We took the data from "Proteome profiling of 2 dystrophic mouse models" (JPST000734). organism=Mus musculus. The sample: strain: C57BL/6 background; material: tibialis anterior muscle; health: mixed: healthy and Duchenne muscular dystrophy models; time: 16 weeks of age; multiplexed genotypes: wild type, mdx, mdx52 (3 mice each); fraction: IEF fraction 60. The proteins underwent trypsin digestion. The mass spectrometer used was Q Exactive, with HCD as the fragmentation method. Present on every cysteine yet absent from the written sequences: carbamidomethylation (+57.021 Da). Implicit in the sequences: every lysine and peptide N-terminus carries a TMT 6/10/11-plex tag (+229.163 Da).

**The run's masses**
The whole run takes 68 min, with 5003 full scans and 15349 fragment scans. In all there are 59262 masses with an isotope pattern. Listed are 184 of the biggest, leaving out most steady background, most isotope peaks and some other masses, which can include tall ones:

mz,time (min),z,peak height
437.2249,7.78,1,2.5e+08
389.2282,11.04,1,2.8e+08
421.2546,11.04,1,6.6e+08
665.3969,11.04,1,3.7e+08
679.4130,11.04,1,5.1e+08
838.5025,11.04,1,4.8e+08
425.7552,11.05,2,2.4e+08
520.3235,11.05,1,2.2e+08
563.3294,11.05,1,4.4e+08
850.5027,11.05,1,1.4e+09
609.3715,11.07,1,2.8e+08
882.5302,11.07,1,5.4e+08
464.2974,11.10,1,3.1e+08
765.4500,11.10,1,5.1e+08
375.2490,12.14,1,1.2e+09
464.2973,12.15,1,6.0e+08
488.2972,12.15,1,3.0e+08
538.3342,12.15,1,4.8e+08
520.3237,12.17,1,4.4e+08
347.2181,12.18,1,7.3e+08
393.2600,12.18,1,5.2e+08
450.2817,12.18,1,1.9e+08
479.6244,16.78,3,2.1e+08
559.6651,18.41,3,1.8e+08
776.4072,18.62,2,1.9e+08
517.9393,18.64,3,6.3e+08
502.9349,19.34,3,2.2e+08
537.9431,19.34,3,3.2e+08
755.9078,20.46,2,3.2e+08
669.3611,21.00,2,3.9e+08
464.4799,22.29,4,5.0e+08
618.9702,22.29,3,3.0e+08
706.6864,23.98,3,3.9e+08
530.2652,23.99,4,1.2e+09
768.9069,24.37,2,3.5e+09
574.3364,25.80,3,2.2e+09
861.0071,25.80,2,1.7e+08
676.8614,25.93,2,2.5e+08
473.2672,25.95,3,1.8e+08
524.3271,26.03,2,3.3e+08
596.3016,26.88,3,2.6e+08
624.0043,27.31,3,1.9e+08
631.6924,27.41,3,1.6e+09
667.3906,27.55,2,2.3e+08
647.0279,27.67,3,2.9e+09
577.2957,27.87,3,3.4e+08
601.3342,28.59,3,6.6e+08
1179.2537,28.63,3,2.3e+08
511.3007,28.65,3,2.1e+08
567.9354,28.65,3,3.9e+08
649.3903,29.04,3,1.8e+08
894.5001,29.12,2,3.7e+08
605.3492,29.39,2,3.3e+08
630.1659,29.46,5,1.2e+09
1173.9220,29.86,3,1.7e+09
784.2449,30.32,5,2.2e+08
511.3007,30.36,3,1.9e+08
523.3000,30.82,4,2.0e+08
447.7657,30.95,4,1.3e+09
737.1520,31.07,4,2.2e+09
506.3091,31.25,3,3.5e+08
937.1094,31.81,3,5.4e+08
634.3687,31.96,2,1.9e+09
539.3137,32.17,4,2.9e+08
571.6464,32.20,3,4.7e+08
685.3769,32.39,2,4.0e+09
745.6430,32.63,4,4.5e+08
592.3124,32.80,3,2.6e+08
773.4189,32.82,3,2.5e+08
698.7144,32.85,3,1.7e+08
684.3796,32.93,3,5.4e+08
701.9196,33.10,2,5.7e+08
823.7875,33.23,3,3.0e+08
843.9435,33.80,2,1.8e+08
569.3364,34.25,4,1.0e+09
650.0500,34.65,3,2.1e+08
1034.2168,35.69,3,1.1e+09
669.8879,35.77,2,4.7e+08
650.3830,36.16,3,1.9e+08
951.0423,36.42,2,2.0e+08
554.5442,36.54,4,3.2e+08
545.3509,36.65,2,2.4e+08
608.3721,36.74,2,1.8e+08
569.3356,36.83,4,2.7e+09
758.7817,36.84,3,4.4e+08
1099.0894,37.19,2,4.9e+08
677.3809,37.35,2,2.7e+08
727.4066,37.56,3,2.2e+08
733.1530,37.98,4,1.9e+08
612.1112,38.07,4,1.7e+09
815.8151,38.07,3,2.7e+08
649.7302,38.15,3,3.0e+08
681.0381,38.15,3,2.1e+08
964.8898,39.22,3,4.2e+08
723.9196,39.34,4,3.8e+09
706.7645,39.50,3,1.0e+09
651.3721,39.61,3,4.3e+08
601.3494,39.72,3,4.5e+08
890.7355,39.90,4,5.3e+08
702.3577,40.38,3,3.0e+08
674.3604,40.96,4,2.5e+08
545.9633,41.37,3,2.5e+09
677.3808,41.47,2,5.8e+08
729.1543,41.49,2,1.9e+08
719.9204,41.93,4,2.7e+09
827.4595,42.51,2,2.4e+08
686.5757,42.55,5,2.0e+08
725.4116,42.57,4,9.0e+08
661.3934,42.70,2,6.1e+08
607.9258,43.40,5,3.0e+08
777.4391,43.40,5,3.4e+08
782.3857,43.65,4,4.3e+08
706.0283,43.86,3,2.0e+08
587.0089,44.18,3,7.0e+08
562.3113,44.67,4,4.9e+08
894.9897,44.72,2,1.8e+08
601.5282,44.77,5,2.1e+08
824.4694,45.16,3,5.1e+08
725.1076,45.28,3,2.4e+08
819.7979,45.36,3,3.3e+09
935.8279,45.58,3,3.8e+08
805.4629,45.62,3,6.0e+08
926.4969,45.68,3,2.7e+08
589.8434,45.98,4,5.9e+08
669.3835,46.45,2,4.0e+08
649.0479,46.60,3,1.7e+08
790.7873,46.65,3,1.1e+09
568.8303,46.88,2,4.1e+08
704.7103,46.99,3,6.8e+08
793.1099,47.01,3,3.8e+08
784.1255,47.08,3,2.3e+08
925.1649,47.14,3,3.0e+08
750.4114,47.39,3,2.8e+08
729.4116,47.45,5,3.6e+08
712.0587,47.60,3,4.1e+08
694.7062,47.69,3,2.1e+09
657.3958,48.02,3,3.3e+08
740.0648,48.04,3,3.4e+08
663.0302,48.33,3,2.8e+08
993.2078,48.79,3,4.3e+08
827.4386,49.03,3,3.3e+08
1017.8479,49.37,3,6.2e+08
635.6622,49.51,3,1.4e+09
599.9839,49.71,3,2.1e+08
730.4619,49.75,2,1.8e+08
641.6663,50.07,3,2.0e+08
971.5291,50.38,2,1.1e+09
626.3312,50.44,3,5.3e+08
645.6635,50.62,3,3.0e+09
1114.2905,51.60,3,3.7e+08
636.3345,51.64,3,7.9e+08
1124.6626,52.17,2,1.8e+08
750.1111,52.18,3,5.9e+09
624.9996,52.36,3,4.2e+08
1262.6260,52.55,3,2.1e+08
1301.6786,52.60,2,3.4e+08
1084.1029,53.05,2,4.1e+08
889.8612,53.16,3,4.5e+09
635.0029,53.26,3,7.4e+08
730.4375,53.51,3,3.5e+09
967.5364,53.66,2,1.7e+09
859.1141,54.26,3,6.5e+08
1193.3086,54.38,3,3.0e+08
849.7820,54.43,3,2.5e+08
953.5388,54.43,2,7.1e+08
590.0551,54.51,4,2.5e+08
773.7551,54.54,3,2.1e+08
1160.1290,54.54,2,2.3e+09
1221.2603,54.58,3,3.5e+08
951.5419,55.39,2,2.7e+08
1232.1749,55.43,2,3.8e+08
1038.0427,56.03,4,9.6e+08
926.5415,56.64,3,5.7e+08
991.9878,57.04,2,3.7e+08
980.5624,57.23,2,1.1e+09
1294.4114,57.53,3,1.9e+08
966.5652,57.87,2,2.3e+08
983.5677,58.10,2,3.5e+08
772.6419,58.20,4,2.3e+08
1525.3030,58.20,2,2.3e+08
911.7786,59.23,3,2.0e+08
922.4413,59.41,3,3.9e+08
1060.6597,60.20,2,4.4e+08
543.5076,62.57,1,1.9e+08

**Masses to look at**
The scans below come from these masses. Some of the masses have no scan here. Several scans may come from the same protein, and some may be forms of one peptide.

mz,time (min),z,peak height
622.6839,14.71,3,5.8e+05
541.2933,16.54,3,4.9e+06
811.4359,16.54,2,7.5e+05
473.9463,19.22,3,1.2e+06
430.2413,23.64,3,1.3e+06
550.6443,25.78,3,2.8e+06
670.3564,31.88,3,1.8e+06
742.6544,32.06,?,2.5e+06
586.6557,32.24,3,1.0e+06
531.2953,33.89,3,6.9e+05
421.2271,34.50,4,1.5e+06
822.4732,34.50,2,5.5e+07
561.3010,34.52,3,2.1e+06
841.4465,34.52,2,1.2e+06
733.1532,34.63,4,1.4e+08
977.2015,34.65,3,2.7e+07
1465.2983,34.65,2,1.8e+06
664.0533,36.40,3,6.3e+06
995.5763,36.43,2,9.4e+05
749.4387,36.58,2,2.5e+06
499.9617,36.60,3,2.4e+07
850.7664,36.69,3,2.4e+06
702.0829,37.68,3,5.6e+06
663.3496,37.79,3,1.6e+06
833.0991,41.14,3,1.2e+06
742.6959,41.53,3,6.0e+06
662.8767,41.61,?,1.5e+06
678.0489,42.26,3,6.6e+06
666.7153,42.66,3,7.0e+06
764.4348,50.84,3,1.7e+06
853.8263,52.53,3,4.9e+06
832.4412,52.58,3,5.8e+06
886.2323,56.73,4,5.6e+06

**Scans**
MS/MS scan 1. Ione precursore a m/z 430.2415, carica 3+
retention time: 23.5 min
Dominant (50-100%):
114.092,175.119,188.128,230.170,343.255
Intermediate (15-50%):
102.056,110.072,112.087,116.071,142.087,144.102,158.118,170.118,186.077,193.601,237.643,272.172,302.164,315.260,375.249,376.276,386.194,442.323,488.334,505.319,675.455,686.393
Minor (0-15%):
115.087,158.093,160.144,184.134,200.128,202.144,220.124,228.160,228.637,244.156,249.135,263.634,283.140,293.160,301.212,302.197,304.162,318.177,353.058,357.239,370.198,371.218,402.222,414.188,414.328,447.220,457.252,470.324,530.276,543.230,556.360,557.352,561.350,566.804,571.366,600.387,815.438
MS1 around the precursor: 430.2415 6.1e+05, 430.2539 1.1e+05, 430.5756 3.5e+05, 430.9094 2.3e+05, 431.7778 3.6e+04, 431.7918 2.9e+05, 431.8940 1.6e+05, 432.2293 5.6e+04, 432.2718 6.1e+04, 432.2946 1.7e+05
Assignment: LVEDEE[Methyl]RR - 0.75; alternatively LVEDEER[Methyl]R - 0.10; alternatively anything else - 0.15
Too few site-determining ions to place the modification firmly.
Protein: Cytoplasmic dynein 1 heavy chain 1 (Dync1h1, Q9JHU4)
What each peak is for the first candidate:
m/z 175.12: y1 +R
m/z 237.64: y3(2+) +E[Methyl]R
m/z 302.16: y4(2+) +E
m/z 343.26: b1 +L
m/z 442.32: b2 +V
m/z 571.37: b3 +E
m/z 686.39: b4 +D
m/z 815.44: b5 +E
m/z 158.09: y1-NH3
m/z 457.25: y3-NH3
m/z 228.64: y3-H2O(2+)
m/z 293.16: y4-H2O(2+)
m/z 315.26: a1
m/z 414.33: a2
m/z 102.06: Imm-E
m/z 112.09: Imm-R-NH3
m/z 230.17: tag ion

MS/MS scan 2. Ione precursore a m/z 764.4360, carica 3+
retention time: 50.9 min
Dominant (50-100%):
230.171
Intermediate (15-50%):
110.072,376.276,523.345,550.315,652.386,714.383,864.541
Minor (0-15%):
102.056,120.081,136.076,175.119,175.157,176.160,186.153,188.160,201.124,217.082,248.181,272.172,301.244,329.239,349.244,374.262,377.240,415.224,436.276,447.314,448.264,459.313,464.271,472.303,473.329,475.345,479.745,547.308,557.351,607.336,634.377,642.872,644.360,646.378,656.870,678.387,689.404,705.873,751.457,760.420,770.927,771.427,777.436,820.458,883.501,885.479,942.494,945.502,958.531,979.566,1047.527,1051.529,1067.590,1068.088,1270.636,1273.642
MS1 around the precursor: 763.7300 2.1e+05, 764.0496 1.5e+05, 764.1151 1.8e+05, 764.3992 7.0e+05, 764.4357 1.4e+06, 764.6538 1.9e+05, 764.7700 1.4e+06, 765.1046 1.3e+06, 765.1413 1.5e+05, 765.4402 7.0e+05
Assignment: FSYKDNVDLVEFK - 0.99
Protein: Arylamine N-acetyltransferase 2 (Nat2, P50295)
What each peak is:
m/z 376.28: y1 +K
m/z 523.35: y2 +F
m/z 652.39: y3 +E
m/z 751.46: y4 +V
m/z 864.54: y5 +L
m/z 979.57: y6 +D
m/z 377.24: b1 +F
m/z 464.27: b2 +S
m/z 550.32: b5(2+) +YKD
m/z 607.34: b6(2+) +N
m/z 656.87: b7(2+) +V
m/z 714.38: b8(2+) +D
m/z 770.93: b9(2+) +L
m/z 820.46: b10(2+) +V
m/z 634.38: y3-H2O
m/z 705.87: b8-NH3(2+)
m/z 349.24: a1
m/z 436.28: a2
m/z 102.06: Imm-E
m/z 120.08: Imm-F
m/z 136.08: Imm-Y
m/z 230.17: tag ion
m/z 771.43: b9(2+) iso1

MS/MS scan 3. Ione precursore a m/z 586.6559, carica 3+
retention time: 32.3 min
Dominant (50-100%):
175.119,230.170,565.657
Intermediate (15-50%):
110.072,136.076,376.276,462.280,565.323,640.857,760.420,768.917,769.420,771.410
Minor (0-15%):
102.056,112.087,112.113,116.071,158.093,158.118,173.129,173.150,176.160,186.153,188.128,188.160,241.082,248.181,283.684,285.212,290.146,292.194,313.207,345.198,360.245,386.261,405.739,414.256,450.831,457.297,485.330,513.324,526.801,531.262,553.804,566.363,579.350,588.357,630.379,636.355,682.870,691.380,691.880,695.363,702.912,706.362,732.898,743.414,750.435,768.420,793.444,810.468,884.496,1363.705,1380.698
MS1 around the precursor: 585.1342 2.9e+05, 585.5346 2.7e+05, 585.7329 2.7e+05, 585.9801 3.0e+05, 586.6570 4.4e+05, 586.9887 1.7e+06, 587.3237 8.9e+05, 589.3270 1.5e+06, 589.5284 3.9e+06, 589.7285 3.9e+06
Assignment: M[Oxidation]TVEEIYKDR - 0.99
Protein: Flotillin-1 (Flot1, O08917)
What each peak is:
m/z 175.12: y1 +R
m/z 290.15: y2 +D
m/z 810.47: y4 +YK
m/z 405.74: y4(2+)
m/z 462.28: y5(2+) +I
m/z 526.80: y6(2+) +E
m/z 640.86: y8(2+) +VE
m/z 691.38: y9(2+) +T
m/z 706.36: b4
m/z 158.09: y1-NH3
m/z 630.38: y3-NH3
m/z 793.44: y4-NH3
m/z 682.87: y9-NH3(2+)
m/z 414.26: b2-CH4SO
m/z 513.32: b3-CH4SO
m/z 771.41: b5-CH4SO
m/z 884.50: b6-CH4SO
m/z 565.32: prec-CH4SO(3+)
m/z 636.36: internal-YKD
m/z 102.06: Imm-E
m/z 112.09: Imm-R-NH3
m/z 136.08: Imm-Y
m/z 230.17: tag ion
m/z 565.66: prec-CH4SO(3+) iso1
m/z 691.88: y9(2+) iso1

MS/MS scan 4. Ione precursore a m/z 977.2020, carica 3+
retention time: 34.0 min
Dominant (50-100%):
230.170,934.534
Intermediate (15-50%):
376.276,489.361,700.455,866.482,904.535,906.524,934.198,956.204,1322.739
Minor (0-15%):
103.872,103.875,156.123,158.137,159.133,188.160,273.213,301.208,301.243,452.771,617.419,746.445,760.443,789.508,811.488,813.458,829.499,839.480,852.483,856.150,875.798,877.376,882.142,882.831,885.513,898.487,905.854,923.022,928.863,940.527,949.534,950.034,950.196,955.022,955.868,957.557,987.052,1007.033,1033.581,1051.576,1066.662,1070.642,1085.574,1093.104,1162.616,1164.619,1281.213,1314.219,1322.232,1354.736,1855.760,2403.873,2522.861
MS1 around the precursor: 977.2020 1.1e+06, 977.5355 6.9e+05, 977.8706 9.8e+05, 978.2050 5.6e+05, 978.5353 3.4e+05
Assignment: AMKDEEKM[Oxidation]ELQEM[Oxidation]QLK - 0.99
Protein: Tropomyosin beta chain (Tpm2, P58774)
What each peak is:
m/z 376.28: y1 +K
m/z 489.36: y2 +L
m/z 617.42: y3 +Q
m/z 301.21: b1 +A
m/z 789.51: b3 +MK
m/z 904.54: b4 +D
m/z 452.77: b4(2+)
m/z 1033.58: b5 +E
m/z 1162.62: b6 +E
m/z 760.44: b7(2+) +K
m/z 898.49: b9(2+) +M[Oxidation]E
m/z 955.02: b10(2+) +L
m/z 700.46: y4-CH4SO
m/z 746.45: y4-H2O
m/z 829.50: y5-CH4SO
m/z 957.56: y6-CH4SO
m/z 1070.64: y7-CH4SO
m/z 273.21: a1
m/z 955.87: prec-CH4SO(3+)
m/z 230.17: tag ion

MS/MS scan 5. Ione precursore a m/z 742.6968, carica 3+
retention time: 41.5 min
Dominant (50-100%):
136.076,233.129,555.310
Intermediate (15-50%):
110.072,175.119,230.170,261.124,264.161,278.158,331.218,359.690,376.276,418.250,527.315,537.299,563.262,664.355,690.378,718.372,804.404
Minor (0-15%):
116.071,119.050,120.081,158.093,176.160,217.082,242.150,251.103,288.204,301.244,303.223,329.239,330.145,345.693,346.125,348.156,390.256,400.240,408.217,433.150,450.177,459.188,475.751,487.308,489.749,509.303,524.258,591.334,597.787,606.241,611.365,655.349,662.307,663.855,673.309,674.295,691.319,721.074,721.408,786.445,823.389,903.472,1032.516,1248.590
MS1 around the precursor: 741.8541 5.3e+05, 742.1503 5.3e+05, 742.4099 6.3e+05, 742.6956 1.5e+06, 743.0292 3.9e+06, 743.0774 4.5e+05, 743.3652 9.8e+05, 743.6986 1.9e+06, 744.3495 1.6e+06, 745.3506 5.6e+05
Assignment: TSHYPYSEEVLQLCDR - 0.99
Protein: Beta-glucuronidase (Gusb, P12265)
What each peak is:
m/z 175.12: y1 +R
m/z 450.18: y3 +CD
m/z 563.26: y4 +L
m/z 691.32: y5 +Q
m/z 804.40: y6 +L
m/z 903.47: y7 +V
m/z 1032.52: y8 +E
m/z 1248.59: y10 +SE
m/z 331.22: b1 +T
m/z 418.25: b2 +S
m/z 555.31: b3 +H
m/z 278.16: b3(2+)
m/z 718.37: b4 +Y
m/z 359.69: b4(2+)
m/z 408.22: b5(2+) +P
m/z 489.75: b6(2+) +Y
m/z 597.79: b8(2+) +SE
m/z 662.31: b9(2+) +E
m/z 158.09: y1-NH3
m/z 433.15: y3-NH3
m/z 217.08: y3-NH3(2+)
m/z 673.31: y5-H2O
m/z 674.30: y5-NH3
m/z 400.24: b2-H2O
m/z 537.30: b3-H2O
m/z 524.26: b7-H2O(2+)
m/z 303.22: a1
m/z 390.26: a2
m/z 527.32: a3
m/z 690.38: a4
m/z 233.13: internal-YP-CO
m/z 242.15: internal-LQ
m/z 251.10: internal-YS
m/z 261.12: internal-YP
m/z 330.15: internal-PYS-H2O
m/z 346.13: internal-SEE
m/z 348.16: internal-PYS
m/z 606.24: internal-PYSEE
m/z 110.07: Imm-H
m/z 136.08: Imm-Y
m/z 230.17: tag ion

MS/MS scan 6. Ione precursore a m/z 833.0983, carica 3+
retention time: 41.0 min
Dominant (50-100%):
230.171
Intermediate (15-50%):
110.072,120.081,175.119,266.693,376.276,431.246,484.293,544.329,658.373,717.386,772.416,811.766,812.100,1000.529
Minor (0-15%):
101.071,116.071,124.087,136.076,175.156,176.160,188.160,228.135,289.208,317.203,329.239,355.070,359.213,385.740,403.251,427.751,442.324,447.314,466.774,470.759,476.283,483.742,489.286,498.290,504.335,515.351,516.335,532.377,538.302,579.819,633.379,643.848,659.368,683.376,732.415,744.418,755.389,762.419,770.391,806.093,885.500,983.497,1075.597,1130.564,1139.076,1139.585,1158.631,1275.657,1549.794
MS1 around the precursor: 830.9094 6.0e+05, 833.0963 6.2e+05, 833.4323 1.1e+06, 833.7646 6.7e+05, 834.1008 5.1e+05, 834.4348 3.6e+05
Assignment: SNLNNIDFQM[Oxidation]AAE[Methyl]EEKR - 0.30; alternatively SNLNNIDFQM[Oxidation]AAEE[Methyl]EKR - 0.30; alternatively SNLNNIDFQM[Oxidation]AAEEE[Methyl]KR - 0.30
Too few site-determining ions to place the modification firmly.
Protein: Adenylosuccinate lyase (Adsl, P54822)
What each peak is for the first candidate:
m/z 175.12: y1 +R
m/z 532.38: y2 +K
m/z 266.69: y2(2+)
m/z 1075.60: y7
m/z 538.30: y7(2+)
m/z 317.20: b1 +S
m/z 431.25: b2 +N
m/z 544.33: b3 +L
m/z 658.37: b4 +N
m/z 772.42: b5 +N
m/z 885.50: b6 +I
m/z 1000.53: b7 +D
m/z 1275.66: b9 +FQ
m/z 515.35: y2-NH3
m/z 1158.63: y8-CH4SO
m/z 755.39: b5-NH3
m/z 983.50: b7-NH3
m/z 1130.56: b8-NH3
m/z 289.21: a1
m/z 403.25: a2
m/z 516.34: a3
m/z 744.42: a5
m/z 811.77: prec-CH4SO(3+)
m/z 101.07: Imm-Q
m/z 120.08: Imm-F
m/z 230.17: tag ion
m/z 812.10: prec-CH4SO(3+) iso1

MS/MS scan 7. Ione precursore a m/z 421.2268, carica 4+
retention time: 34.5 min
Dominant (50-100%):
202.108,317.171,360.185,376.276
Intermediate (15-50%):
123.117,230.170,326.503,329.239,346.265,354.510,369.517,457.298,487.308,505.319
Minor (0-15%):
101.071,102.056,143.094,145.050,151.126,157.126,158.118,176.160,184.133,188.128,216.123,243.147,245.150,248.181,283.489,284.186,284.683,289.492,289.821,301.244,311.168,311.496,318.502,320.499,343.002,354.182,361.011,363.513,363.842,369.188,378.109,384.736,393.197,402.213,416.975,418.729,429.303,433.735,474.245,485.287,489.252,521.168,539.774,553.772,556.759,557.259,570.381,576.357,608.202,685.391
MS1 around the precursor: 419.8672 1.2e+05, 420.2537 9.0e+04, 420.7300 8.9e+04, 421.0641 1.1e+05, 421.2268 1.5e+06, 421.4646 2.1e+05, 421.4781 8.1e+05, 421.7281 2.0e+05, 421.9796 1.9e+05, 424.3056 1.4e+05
Assignment: VQLSGPQEAEK with a calcium ion in place of two protons (+37.947 Da); the site is not settled - 0.90
Protein: COP9 signalosome complex subunit 3 (Cops3, O88543)
What each peak is:
m/z 376.28: y1 +K
m/z 505.32: y2 +E
m/z 576.36: y3 +A
m/z 556.76: y8(2+)
m/z 329.24: b1 +V
m/z 457.30: b2 +Q
m/z 570.38: b3 +L
m/z 487.31: y2-H2O
m/z 301.24: a1
m/z 429.30: a2
m/z 416.98: prec-NH3(4+)
m/z 101.07: Imm-Q
m/z 102.06: Imm-E
m/z 230.17: tag ion

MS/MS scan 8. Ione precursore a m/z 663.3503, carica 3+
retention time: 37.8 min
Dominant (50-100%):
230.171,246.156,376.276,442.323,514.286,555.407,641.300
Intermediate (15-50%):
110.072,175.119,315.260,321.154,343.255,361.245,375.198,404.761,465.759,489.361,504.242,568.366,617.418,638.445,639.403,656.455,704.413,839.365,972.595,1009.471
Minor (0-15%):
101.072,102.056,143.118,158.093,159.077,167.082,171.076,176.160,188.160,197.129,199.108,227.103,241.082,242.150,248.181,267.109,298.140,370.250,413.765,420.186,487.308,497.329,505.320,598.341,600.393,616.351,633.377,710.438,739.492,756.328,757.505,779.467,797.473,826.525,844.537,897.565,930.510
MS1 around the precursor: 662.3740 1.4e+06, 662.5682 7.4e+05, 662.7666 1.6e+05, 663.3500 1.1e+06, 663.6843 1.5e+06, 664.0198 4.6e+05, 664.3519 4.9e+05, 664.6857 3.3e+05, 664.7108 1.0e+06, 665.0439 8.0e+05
Assignment: IVLTTSAGIM[Oxidation]DHEEAR - 0.99
Protein: Small ribosomal subunit protein uS8 (Rps15a, P62245)
What each peak is:
m/z 175.12: y1 +R
m/z 246.16: y2 +A
m/z 375.20: y3 +E
m/z 504.24: y4 +E
m/z 641.30: y5 +H
m/z 321.15: y5(2+)
m/z 756.33: y6 +D
m/z 343.26: b1 +I
m/z 442.32: b2 +V
m/z 555.41: b3 +L
m/z 656.46: b4 +T
m/z 757.51: b5 +T
m/z 844.54: b6 +S
m/z 972.60: b8 +AG
m/z 158.09: y1-NH3
m/z 839.37: y7-CH4SO
m/z 1009.47: y9-CH4SO
m/z 638.45: b4-H2O
m/z 739.49: b5-H2O
m/z 826.53: b6-H2O
m/z 897.57: b7-H2O
m/z 315.26: a1
m/z 159.08: internal-SA
m/z 242.15: internal-AGI
m/z 267.11: internal-HE
m/z 102.06: Imm-E
m/z 110.07: Imm-H
m/z 230.17: tag ion

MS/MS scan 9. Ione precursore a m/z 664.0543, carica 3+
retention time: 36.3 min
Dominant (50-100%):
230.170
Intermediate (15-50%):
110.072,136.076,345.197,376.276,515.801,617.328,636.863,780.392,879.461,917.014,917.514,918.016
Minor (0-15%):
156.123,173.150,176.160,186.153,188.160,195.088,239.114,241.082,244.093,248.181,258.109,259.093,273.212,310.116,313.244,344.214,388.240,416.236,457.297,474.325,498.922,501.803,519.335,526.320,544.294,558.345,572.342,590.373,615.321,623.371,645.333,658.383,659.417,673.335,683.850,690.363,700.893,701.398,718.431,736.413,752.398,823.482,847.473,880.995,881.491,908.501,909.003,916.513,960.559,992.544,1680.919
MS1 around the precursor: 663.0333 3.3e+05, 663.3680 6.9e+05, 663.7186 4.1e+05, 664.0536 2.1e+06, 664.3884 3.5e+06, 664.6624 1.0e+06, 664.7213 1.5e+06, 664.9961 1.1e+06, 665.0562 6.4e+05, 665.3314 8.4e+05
Assignment: DAQEKLEQAE[Methyl]K - 0.90
Protein: Tropomyosin beta chain (Tpm2, P58774)
What each peak is:
m/z 376.28: y1 +K
m/z 519.34: y2 +E[Methyl]
m/z 590.37: y3 +A
m/z 718.43: y4 +Q
m/z 847.47: y5 +E
m/z 960.56: y6 +L
m/z 659.42: y7(2+) +K
m/z 823.48: y10(2+) +AQE
m/z 345.20: b1 +D
m/z 416.24: b2 +A
m/z 544.29: b3 +Q
m/z 673.34: b4 +E
m/z 515.80: b5(2+) +K
m/z 572.34: b6(2+) +L
m/z 636.86: b7(2+) +E
m/z 700.89: b8(2+) +Q
m/z 736.41: b9(2+) +A
m/z 701.40: y4-NH3
m/z 388.24: a2
m/z 658.38: prec-NH3(3+)
m/z 230.17: tag ion

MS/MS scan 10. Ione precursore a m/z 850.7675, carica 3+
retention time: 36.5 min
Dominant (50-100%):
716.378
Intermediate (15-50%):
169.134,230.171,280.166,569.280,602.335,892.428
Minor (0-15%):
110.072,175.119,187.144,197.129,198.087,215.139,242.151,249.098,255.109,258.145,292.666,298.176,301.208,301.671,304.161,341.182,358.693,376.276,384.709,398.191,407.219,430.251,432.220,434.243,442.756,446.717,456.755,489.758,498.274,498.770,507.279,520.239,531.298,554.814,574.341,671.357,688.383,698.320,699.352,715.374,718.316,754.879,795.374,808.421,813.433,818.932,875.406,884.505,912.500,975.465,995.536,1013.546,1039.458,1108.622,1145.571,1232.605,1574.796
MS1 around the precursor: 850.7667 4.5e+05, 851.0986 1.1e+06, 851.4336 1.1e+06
Assignment: AETANPVTLQSGLM[Oxidation]PPEHQER - 0.99
Protein: Membrane-spanning 4-domains, subfamily A, member 4A (Ms4a4a, A0A087WRT7)
What each peak is:
m/z 175.12: y1 +R
m/z 304.16: y2 +E
m/z 432.22: y3 +Q
m/z 569.28: y4 +H
m/z 698.32: y5 +E
m/z 795.37: y6 +P
m/z 398.19: y6(2+)
m/z 892.43: y7 +P
m/z 446.72: y7(2+)
m/z 1039.46: y8 +M[Oxidation]
m/z 520.24: y8(2+)
m/z 301.21: b1 +A
m/z 430.25: b2 +E
m/z 531.30: b3 +T
m/z 602.34: b4 +A
m/z 716.38: b5 +N
m/z 813.43: b6 +P
m/z 912.50: b7 +V
m/z 1013.55: b8 +T
m/z 875.41: y7-NH3
m/z 975.47: y8-CH4SO
m/z 1145.57: y10-CH4SO
m/z 1232.61: y11-CH4SO
m/z 1574.80: y14-CH4SO
m/z 699.35: b5-NH3
m/z 995.54: b8-H2O
m/z 1108.62: b9-H2O
m/z 574.34: a4
m/z 688.38: a5
m/z 884.51: a7
m/z 169.13: internal-PV-CO
m/z 187.14: internal-TL-CO
m/z 197.13: internal-PV
m/z 215.14: internal-TL
m/z 242.15: internal-LQ
m/z 258.15: internal-SGL
m/z 280.17: internal-PVT-H2O
m/z 298.18: internal-PVT
m/z 718.32: internal-PPEHQE
m/z 110.07: Imm-H
m/z 230.17: tag ion

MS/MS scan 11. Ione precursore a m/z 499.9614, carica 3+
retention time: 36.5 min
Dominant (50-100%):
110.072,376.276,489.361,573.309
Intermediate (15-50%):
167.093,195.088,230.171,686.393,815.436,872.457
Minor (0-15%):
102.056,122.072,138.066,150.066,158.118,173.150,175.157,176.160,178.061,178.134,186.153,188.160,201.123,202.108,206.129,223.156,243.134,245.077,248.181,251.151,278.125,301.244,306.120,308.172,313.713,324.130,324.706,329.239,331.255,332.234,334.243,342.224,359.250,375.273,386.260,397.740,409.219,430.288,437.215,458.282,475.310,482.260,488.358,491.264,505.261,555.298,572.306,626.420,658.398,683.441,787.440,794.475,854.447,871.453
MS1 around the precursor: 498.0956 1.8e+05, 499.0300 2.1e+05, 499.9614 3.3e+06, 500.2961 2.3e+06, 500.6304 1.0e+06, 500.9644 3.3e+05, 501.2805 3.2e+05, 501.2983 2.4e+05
Assignment: VEDLEGHIK - 0.99
Protein: Early endosome antigen 1 (Eea1, Q8BL66)
What each peak is:
m/z 376.28: y1 +K
m/z 489.36: y2 +I
m/z 626.42: y3 +H
m/z 313.71: y3(2+)
m/z 683.44: y4 +G
m/z 342.22: y4(2+)
m/z 329.24: b1 +V
m/z 458.28: b2 +E
m/z 573.31: b3 +D
m/z 686.39: b4 +L
m/z 815.44: b5 +E
m/z 872.46: b6 +G
m/z 505.26: b7(2+) +H
m/z 359.25: y1-NH3
m/z 794.48: y5-H2O
m/z 397.74: y5-H2O(2+)
m/z 555.30: b3-H2O
m/z 854.45: b6-H2O
m/z 301.24: a1
m/z 430.29: a2
m/z 658.40: a4
m/z 787.44: a5
m/z 167.09: internal-GH-CO
m/z 195.09: internal-GH
m/z 223.16: internal-HI-CO
m/z 243.13: internal-LE
m/z 245.08: internal-ED
m/z 251.15: internal-HI
m/z 306.12: internal-EGH-H2O
m/z 308.17: internal-GHI
m/z 324.13: internal-EGH
m/z 437.22: internal-LEGH
m/z 102.06: Imm-E
m/z 110.07: Imm-H
m/z 230.17: tag ion

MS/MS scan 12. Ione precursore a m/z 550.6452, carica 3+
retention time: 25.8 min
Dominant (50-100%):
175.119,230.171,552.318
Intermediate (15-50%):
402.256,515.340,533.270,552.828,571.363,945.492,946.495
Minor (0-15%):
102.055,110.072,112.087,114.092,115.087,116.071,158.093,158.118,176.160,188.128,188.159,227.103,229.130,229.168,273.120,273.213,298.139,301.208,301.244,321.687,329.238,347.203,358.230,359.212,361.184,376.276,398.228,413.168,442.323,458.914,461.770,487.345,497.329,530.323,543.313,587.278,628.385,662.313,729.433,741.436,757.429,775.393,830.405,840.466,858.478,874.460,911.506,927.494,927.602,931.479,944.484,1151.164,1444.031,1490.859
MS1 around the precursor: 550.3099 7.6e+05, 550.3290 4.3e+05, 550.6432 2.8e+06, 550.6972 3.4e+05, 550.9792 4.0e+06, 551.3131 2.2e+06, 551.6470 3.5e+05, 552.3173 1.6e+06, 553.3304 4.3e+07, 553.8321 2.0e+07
Assignment: unknown

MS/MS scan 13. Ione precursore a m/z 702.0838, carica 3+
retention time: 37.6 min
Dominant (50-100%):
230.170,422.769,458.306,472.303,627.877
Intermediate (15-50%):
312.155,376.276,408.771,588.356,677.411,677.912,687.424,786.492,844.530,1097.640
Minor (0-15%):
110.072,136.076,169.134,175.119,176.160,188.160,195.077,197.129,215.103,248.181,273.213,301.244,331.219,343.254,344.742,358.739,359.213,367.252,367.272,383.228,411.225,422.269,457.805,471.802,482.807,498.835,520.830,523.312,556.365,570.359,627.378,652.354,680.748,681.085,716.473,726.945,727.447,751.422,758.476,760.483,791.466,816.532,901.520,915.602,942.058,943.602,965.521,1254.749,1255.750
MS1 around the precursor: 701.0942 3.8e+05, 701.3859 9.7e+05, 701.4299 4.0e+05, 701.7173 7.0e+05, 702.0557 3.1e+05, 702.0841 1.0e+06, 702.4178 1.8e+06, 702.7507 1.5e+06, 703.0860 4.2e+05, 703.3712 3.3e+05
Assignment: EKQVPVDVVEM[Oxidation]K - 0.99
Protein: Eukaryotic translation initiation factor 3 subunit B (Eif3b, Q8JZQ9)
What each peak is:
m/z 376.28: y1 +K
m/z 523.31: y2 +M[Oxidation]
m/z 652.35: y3 +E
m/z 751.42: y4 +V
m/z 965.52: y6 +DV
m/z 359.21: b1 +E
m/z 716.47: b2 +K
m/z 358.74: b2(2+)
m/z 844.53: b3 +Q
m/z 422.77: b3(2+)
m/z 943.60: b4 +V
m/z 472.30: b4(2+)
m/z 520.83: b5(2+) +P
m/z 570.36: b6(2+) +V
m/z 1254.75: b7 +D
m/z 627.88: b7(2+)
m/z 677.41: b8(2+) +V
m/z 726.95: b9(2+) +V
m/z 791.47: b10(2+) +E
m/z 588.36: y3-CH4SO
m/z 687.42: y4-CH4SO
m/z 786.49: y5-CH4SO
m/z 901.52: y6-CH4SO
m/z 1097.64: y8-CH4SO
m/z 331.22: a1
m/z 816.53: a3
m/z 915.60: a4
m/z 680.75: prec-CH4SO(3+)
m/z 169.13: internal-VP-CO
m/z 197.13: internal-VP
m/z 215.10: internal-VD
m/z 312.16: internal-PVD
m/z 411.23: internal-VPVD
m/z 230.17: tag ion
m/z 677.91: b8(2+) iso1
m/z 681.09: prec-CH4SO(3+) iso1
m/z 727.45: b9(2+) iso1
m/z 1255.75: b7 iso1

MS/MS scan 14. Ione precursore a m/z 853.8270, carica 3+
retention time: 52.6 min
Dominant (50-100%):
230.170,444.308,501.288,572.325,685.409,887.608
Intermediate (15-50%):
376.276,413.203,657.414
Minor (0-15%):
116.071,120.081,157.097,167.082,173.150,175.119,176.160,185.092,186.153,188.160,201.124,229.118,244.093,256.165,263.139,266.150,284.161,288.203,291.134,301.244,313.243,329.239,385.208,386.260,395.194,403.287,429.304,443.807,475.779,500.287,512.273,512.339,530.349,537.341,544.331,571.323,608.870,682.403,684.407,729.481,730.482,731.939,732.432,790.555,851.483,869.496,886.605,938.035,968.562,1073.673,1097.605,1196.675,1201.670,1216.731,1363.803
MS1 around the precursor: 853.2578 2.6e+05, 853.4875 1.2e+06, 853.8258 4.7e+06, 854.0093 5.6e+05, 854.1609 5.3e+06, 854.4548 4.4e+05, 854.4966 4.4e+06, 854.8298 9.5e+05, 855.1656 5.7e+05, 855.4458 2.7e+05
Assignment: VGDAIPSVEVFE[Methyl]GEPGKK - 0.90
Protein: Peroxiredoxin-5, mitochondrial (Prdx5, P99029)
What each peak is:
m/z 376.28: y1 +K
m/z 790.56: y3 +GK
m/z 887.61: y4 +P
m/z 444.31: y4(2+)
m/z 1073.67: y6 +GE
m/z 537.34: y6(2+)
m/z 1216.73: y7 +E[Methyl]
m/z 608.87: y7(2+)
m/z 1363.80: y8 +F
m/z 682.40: y8(2+)
m/z 731.94: y9(2+) +V
m/z 938.04: y13(2+)
m/z 329.24: b1 +V
m/z 386.26: b2 +G
m/z 501.29: b3 +D
m/z 572.33: b4 +A
m/z 685.41: b5 +I
m/z 869.50: b7 +PS
m/z 968.56: b8 +V
m/z 1097.61: b9 +E
m/z 1196.68: b10 +V
m/z 851.48: b7-H2O
m/z 301.24: a1
m/z 544.33: a4
m/z 657.41: a5
m/z 157.10: internal-PS-CO
m/z 167.08: internal-PS-H2O
m/z 185.09: internal-PS
m/z 201.12: internal-VE-CO
m/z 229.12: internal-VE
m/z 244.09: internal-GDA
m/z 263.14: internal-FE[Methyl]-CO
m/z 266.15: internal-PSV-H2O
m/z 284.16: internal-PSV
m/z 291.13: internal-FE[Methyl]
m/z 413.20: internal-PSVE
m/z 512.27: internal-PSVEV
m/z 512.34: internal-PGK
m/z 120.08: Imm-F
m/z 230.17: tag ion

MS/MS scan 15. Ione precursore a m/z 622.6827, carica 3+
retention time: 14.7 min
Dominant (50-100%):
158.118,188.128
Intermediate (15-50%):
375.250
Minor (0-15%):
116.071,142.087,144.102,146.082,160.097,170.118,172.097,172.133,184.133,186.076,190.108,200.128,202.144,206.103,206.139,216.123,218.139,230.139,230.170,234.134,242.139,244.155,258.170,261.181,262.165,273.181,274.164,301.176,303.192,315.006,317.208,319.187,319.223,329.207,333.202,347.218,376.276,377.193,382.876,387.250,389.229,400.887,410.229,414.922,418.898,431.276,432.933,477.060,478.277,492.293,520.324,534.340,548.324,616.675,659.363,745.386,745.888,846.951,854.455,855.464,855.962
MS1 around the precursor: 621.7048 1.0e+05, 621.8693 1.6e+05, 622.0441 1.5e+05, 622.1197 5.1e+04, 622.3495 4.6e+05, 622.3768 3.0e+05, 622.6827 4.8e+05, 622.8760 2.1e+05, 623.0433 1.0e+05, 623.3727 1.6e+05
Assignment: unknown

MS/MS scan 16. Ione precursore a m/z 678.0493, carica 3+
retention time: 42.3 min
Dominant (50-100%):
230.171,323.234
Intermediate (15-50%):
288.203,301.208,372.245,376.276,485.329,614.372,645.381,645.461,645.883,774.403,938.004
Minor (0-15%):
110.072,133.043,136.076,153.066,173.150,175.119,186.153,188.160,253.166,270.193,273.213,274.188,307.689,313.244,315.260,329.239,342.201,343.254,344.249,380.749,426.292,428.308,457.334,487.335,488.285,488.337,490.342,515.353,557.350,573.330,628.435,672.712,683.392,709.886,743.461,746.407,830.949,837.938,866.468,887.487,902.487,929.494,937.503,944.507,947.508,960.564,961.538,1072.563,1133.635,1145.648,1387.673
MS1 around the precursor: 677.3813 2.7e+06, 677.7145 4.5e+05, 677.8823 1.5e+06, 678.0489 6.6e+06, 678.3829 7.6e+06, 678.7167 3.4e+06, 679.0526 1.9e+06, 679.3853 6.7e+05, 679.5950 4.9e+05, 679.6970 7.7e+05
Assignment: AALECLGQAEDLRK - 0.99
Protein: Interferon-induced protein with tetratricopeptide repeats 3 (Ifit3, Q64345)
What each peak is:
m/z 376.28: y1 +K
m/z 645.46: y3 +LR
m/z 323.23: y3(2+)
m/z 380.75: y4(2+) +D
m/z 960.56: y6 +AE
m/z 1145.65: y8 +GQ
m/z 573.33: y8(2+)
m/z 709.89: y10(2+) +CL
m/z 830.95: y12(2+) +LE
m/z 866.47: y13(2+) +A
m/z 301.21: b1 +A
m/z 372.25: b2 +A
m/z 485.33: b3 +L
m/z 614.37: b4 +E
m/z 774.40: b5 +C
m/z 887.49: b6 +L
m/z 944.51: b7 +G
m/z 1072.56: b8 +Q
m/z 1387.67: b11 +AED
m/z 515.35: y2-NH3
m/z 628.44: y3-NH3
m/z 743.46: y4-NH3
m/z 273.21: a1
m/z 344.25: a2
m/z 457.33: a3
m/z 746.41: a5
m/z 270.19: internal-LR
m/z 133.04: Imm-C(cam)
m/z 230.17: tag ion

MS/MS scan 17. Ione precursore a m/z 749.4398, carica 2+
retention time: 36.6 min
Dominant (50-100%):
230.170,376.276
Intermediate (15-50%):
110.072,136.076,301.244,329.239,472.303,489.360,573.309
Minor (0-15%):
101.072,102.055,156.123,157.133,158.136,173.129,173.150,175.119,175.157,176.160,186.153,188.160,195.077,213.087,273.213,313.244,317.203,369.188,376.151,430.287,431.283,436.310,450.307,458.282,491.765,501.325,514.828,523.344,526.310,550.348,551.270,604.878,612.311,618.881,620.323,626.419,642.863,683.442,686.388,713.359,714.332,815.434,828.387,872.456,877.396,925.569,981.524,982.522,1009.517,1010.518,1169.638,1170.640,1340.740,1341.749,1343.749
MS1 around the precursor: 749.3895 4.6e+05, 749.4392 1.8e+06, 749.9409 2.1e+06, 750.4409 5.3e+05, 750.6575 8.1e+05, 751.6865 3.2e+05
The same neutral mass as scan 11, at another charge and at about the same time. The peaks in common include that scan's b3, b4, b5, b6, y1, y2, y3 and y4.
Assignment: VEDLEGHIK - 0.99
Protein: Early endosome antigen 1 (Eea1, Q8BL66)
What each peak is:
m/z 376.28: y1 +K
m/z 489.36: y2 +I
m/z 626.42: y3 +H
m/z 683.44: y4 +G
m/z 925.57: y6 +LE
m/z 1169.64: y8 +ED
m/z 329.24: b1 +V
m/z 458.28: b2 +E
m/z 573.31: b3 +D
m/z 686.39: b4 +L
m/z 815.43: b5 +E
m/z 872.46: b6 +G
m/z 1009.52: b7 +H
m/z 301.24: a1
m/z 430.29: a2
m/z 981.52: a7
m/z 102.06: Imm-E
m/z 110.07: Imm-H
m/z 230.17: tag ion
m/z 982.52: a7 iso1
m/z 1010.52: b7 iso1
m/z 1170.64: y8 iso1

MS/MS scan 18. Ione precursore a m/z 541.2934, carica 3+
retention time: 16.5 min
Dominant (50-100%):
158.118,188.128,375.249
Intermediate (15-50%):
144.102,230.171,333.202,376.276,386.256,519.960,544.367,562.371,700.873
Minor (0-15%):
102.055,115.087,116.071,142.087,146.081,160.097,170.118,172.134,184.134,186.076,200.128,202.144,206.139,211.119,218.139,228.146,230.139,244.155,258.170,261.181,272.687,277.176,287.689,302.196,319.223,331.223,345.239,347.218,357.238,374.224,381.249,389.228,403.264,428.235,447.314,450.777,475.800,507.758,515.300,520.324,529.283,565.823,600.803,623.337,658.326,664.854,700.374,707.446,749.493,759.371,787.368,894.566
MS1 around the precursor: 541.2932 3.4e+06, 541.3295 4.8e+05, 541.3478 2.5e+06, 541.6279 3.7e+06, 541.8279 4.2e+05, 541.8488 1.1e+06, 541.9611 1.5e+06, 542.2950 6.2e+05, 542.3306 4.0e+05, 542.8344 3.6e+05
Assignment: M[Oxidation]DTEEARPAK - 0.99
Protein: RNA-binding protein PNO1 (Pno1, Q9CPS7)
What each peak is:
m/z 376.28: y1 +K
m/z 447.31: y2 +A
m/z 544.37: y3 +P
m/z 272.69: y3(2+)
m/z 386.26: y5(2+) +AR
m/z 450.78: y6(2+) +E
m/z 515.30: y7(2+) +E
m/z 565.82: y8(2+) +T
m/z 623.34: y9(2+) +D
m/z 428.24: b2-CH4SO
m/z 529.28: b3-CH4SO
m/z 658.33: b4-CH4SO
m/z 787.37: b5-CH4SO
m/z 519.96: prec-CH4SO(3+)
m/z 102.06: Imm-E
m/z 230.17: tag ion

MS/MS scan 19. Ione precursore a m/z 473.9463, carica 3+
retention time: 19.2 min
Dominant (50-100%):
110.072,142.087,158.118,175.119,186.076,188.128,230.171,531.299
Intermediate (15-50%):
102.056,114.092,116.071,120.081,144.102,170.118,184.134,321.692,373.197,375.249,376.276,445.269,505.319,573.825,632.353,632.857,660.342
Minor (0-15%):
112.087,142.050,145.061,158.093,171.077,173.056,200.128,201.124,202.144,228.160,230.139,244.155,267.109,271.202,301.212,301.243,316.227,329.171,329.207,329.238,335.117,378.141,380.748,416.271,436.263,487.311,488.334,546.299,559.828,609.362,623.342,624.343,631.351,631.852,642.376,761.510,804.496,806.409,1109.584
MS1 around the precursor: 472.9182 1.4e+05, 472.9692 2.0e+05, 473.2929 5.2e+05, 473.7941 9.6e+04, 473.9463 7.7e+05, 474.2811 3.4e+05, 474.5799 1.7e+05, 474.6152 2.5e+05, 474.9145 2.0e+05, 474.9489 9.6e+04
Assignment: VSDEEKVR - 0.99
Protein: F-actin-capping protein subunit alpha-1 (Capza1, P47753)
What each peak is:
m/z 175.12: y1 +R
m/z 316.23: y3(2+) +KV
m/z 380.75: y4(2+) +E
m/z 445.27: y5(2+) +E
m/z 546.30: y7(2+) +SD
m/z 329.24: b1 +V
m/z 416.27: b2 +S
m/z 531.30: b3 +D
m/z 660.34: b4 +E
m/z 573.83: b6(2+) +EK
m/z 158.09: y1-NH3
m/z 436.26: y5-H2O(2+)
m/z 301.24: a1
m/z 102.06: Imm-E
m/z 112.09: Imm-R-NH3
m/z 230.17: tag ion

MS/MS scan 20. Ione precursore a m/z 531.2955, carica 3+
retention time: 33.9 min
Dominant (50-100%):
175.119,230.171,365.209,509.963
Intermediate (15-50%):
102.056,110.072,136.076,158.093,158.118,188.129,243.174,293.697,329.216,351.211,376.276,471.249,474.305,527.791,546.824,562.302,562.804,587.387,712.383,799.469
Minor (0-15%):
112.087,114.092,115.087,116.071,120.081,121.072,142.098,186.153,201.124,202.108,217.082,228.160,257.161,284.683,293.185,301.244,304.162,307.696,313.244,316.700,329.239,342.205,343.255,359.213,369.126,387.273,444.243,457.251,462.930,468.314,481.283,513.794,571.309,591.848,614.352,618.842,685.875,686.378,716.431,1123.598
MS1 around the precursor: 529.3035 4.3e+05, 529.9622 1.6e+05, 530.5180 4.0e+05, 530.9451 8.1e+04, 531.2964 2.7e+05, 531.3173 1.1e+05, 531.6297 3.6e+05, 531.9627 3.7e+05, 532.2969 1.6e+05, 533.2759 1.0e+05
Assignment: VREDM[Oxidation]ELSLVR - 0.99
Protein: Arf-GAP with coiled-coil, ANK repeat and PH domain-containing protein (Acap3, Q6NXL5)
What each peak is:
m/z 175.12: y1 +R
m/z 387.27: y3 +LV
m/z 474.31: y4 +S
m/z 587.39: y5 +L
m/z 716.43: y6 +E
m/z 329.24: b1 +V
m/z 243.17: b2(2+) +R
m/z 307.70: b3(2+) +E
m/z 365.21: b4(2+) +D
m/z 158.09: y1-NH3
m/z 257.16: y2-NH3
m/z 799.47: y7-CH4SO
m/z 468.31: b2-NH3
m/z 712.38: b4-NH3
m/z 301.24: a1
m/z 509.96: prec-CH4SO(3+)
m/z 102.06: Imm-E
m/z 112.09: Imm-R-NH3
m/z 230.17: tag ion

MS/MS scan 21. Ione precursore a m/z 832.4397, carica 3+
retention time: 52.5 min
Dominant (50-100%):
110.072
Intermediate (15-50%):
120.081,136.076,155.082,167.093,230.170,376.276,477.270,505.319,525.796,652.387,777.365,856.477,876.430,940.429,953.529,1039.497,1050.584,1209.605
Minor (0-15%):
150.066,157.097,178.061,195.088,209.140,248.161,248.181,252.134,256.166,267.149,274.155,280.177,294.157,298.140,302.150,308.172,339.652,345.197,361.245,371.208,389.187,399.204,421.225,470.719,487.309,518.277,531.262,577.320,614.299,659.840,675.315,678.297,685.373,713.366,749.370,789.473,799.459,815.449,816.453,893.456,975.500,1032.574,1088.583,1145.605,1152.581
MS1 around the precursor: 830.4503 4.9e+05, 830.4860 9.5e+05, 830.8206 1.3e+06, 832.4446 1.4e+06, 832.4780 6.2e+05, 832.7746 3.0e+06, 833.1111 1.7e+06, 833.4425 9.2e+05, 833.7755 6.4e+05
Assignment: DGEM[Oxidation]VYVIGHVPPGFFEK - 0.99
Protein: Acid sphingomyelinase-like phosphodiesterase 3b (Smpdl3b, P58242)
What each peak is:
m/z 376.28: y1 +K
m/z 505.32: y2 +E
m/z 652.39: y3 +F
m/z 799.46: y4 +F
m/z 856.48: y5 +G
m/z 953.53: y6 +P
m/z 477.27: y6(2+)
m/z 1050.58: y7 +P
m/z 525.80: y7(2+)
m/z 345.20: b1 +D
m/z 531.26: b3 +GE
m/z 678.30: b4 +M[Oxidation]
m/z 777.37: b5 +V
m/z 940.43: b6 +Y
m/z 1039.50: b7 +V
m/z 1152.58: b8 +I
m/z 1209.61: b9 +G
m/z 487.31: y2-H2O
m/z 1032.57: y7-H2O
m/z 614.30: b4-CH4SO
m/z 713.37: b5-CH4SO
m/z 876.43: b6-CH4SO
m/z 975.50: b7-CH4SO
m/z 1088.58: b8-CH4SO
m/z 1145.61: b9-CH4SO
m/z 749.37: a5
m/z 155.08: internal-PG
m/z 167.09: internal-GH-CO
m/z 195.09: internal-GH
m/z 252.13: internal-PPG
m/z 294.16: internal-GHV
m/z 302.15: internal-PGF
m/z 308.17: internal-IGH
m/z 399.20: internal-PPGF
m/z 675.32: internal-PPGFFE
m/z 110.07: Imm-H
m/z 120.08: Imm-F
m/z 136.08: Imm-Y
m/z 230.17: tag ion

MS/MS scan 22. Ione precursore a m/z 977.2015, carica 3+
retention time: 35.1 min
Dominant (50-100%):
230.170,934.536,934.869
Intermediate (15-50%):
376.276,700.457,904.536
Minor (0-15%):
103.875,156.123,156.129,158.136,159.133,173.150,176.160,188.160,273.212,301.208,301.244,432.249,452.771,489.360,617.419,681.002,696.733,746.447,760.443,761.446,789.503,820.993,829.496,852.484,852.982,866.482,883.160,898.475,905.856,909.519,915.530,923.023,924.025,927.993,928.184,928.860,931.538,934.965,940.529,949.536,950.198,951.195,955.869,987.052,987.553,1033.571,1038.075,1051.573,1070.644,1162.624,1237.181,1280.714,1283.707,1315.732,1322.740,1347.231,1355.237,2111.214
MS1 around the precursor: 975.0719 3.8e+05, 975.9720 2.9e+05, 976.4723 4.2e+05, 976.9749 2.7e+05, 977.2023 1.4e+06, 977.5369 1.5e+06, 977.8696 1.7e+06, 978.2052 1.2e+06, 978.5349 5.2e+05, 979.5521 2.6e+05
The same precursor as scan 4. Shared peaks include scan 4's b4(2+), b5, b6, b7(2+), b9(2+), y1, y2 and y3.
Assignment: AMKDEEKM[Oxidation]ELQEM[Oxidation]QLK - 0.99
Protein: Tropomyosin beta chain (Tpm2, P58774)
What each peak is:
m/z 376.28: y1 +K
m/z 489.36: y2 +L
m/z 617.42: y3 +Q
m/z 301.21: b1 +A
m/z 432.25: b2 +M
m/z 789.50: b3 +K
m/z 904.54: b4 +D
m/z 452.77: b4(2+)
m/z 1033.57: b5 +E
m/z 1162.62: b6 +E
m/z 760.44: b7(2+) +K
m/z 898.48: b9(2+) +M[Oxidation]E
m/z 700.46: y4-CH4SO
m/z 746.45: y4-H2O
m/z 829.50: y5-CH4SO
m/z 1070.64: y7-CH4SO
m/z 273.21: a1
m/z 955.87: prec-CH4SO(3+)
m/z 230.17: tag ion

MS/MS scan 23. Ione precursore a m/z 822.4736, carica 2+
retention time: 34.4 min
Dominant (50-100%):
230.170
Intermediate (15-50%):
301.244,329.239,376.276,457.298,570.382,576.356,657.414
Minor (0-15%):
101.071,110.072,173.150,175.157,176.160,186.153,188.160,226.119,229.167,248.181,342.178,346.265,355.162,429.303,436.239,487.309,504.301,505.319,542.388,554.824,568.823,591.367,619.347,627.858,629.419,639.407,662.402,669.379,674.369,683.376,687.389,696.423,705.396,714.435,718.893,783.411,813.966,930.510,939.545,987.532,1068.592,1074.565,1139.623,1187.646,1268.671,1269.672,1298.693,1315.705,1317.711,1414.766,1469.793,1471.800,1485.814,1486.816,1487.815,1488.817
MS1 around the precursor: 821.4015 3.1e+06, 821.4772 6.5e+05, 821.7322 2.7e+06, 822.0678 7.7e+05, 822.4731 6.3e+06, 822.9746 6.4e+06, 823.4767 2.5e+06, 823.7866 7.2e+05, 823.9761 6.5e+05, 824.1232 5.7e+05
Compared with scan 7, the neutral mass is about 37.95 Da lighter. The peaks in common include scan 7's b1, b2, b3, y1, y2 and y3.
Assignment: VQLSGPQEAEK - 0.99
Protein: COP9 signalosome complex subunit 3 (Cops3, O88543)
What each peak is:
m/z 376.28: y1 +K
m/z 505.32: y2 +E
m/z 576.36: y3 +A
m/z 705.40: y4 +E
m/z 930.51: y6 +PQ
m/z 987.53: y7 +G
m/z 1074.57: y8 +S
m/z 1187.65: y9 +L
m/z 1315.71: y10 +Q
m/z 329.24: b1 +V
m/z 457.30: b2 +Q
m/z 570.38: b3 +L
m/z 657.41: b4 +S
m/z 714.44: b5 +G
m/z 939.55: b7 +PQ
m/z 1068.59: b8 +E
m/z 1139.62: b9 +A
m/z 1268.67: b10 +E
m/z 487.31: y2-H2O
m/z 687.39: y4-H2O
m/z 639.41: b4-H2O
m/z 696.42: b5-H2O
m/z 301.24: a1
m/z 429.30: a2
m/z 542.39: a3
m/z 629.42: a4
m/z 813.97: prec-NH3(2+)
m/z 226.12: internal-PQ
m/z 355.16: internal-PQE
m/z 101.07: Imm-Q
m/z 230.17: tag ion
m/z 1269.67: b10 iso1

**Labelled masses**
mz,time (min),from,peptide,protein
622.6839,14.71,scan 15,not assigned,-
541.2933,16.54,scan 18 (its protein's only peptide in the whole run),M[Oxidation]DTEEARPAK,Pno1 (rests on one peptide)
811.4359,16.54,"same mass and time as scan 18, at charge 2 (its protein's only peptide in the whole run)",M[Oxidation]DTEEARPAK,Pno1 (rests on one peptide)
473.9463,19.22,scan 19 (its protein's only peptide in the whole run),VSDEEKVR,Capza1 (rests on one peptide)
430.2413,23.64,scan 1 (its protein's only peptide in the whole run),LVEDEE[Methyl]RR (site uncertain),Dync1h1 (rests on one peptide)
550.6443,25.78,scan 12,not assigned,-
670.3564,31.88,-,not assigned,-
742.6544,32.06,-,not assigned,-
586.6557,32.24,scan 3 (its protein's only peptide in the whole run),M[Oxidation]TVEEIYKDR,Flot1 (rests on one peptide)
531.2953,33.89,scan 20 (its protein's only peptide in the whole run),VREDM[Oxidation]ELSLVR,Acap3 (rests on one peptide)
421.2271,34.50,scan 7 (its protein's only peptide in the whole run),VQLSGPQEAEK + a calcium ion in place of two protons (+37.947 Da) (site open),Cops3 (rests on one peptide)
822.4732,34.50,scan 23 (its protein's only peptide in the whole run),VQLSGPQEAEK,Cops3 (rests on one peptide)
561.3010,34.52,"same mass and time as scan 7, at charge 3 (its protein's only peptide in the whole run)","VQLSGPQEAEK, carrying a calcium ion in place of two protons (+37.947 Da) at an undetermined site",Cops3 (rests on one peptide)
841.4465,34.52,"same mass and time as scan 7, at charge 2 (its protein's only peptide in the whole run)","VQLSGPQEAEK plus a calcium ion in place of two protons (+37.947 Da), site not determined",Cops3 (rests on one peptide)
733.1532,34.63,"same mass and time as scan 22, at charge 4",AMKDEEKM[Oxidation]ELQEM[Oxidation]QLK,Tpm2
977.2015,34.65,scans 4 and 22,AMKDEEKM[Oxidation]ELQEM[Oxidation]QLK,Tpm2
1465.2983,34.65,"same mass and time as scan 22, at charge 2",AMKDEEKM[Oxidation]ELQEM[Oxidation]QLK,Tpm2
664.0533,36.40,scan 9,DAQEKLEQAE[Methyl]K,Tpm2
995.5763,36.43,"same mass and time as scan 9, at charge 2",DAQEKLEQAE[Methyl]K,Tpm2
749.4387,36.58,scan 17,VEDLEGHIK,Eea1
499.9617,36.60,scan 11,VEDLEGHIK,Eea1
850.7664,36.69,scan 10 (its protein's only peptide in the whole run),AETANPVTLQSGLM[Oxidation]PPEHQER,Ms4a4a (rests on one peptide)
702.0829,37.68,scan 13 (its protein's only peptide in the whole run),EKQVPVDVVEM[Oxidation]K,Eif3b (rests on one peptide)
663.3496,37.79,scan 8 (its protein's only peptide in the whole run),IVLTTSAGIM[Oxidation]DHEEAR,Rps15a (rests on one peptide)
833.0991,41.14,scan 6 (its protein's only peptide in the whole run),SNLNNIDFQM[Oxidation]AAE[Methyl]EEKR (site uncertain),Adsl (rests on one peptide)
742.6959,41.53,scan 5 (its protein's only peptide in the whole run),TSHYPYSEEVLQLCDR,Gusb (rests on one peptide)
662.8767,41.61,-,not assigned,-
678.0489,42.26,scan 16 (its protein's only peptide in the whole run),AALECLGQAEDLRK,Ifit3 (rests on one peptide)
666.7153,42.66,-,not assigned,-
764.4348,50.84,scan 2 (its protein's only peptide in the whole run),FSYKDNVDLVEFK,Nat2 (rests on one peptide)
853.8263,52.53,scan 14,VGDAIPSVEVFE[Methyl]GEPGKK,Prdx5
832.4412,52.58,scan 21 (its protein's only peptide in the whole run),DGEM[Oxidation]VYVIGHVPPGFFEK,Smpdl3b (rests on one peptide)
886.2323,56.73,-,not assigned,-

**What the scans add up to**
- Scans 4, 9 and 22: 2 peptides of Tropomyosin beta chain (Tpm2, P58774). These scans cover residues 66-76 and 134-149 of its 284 residues.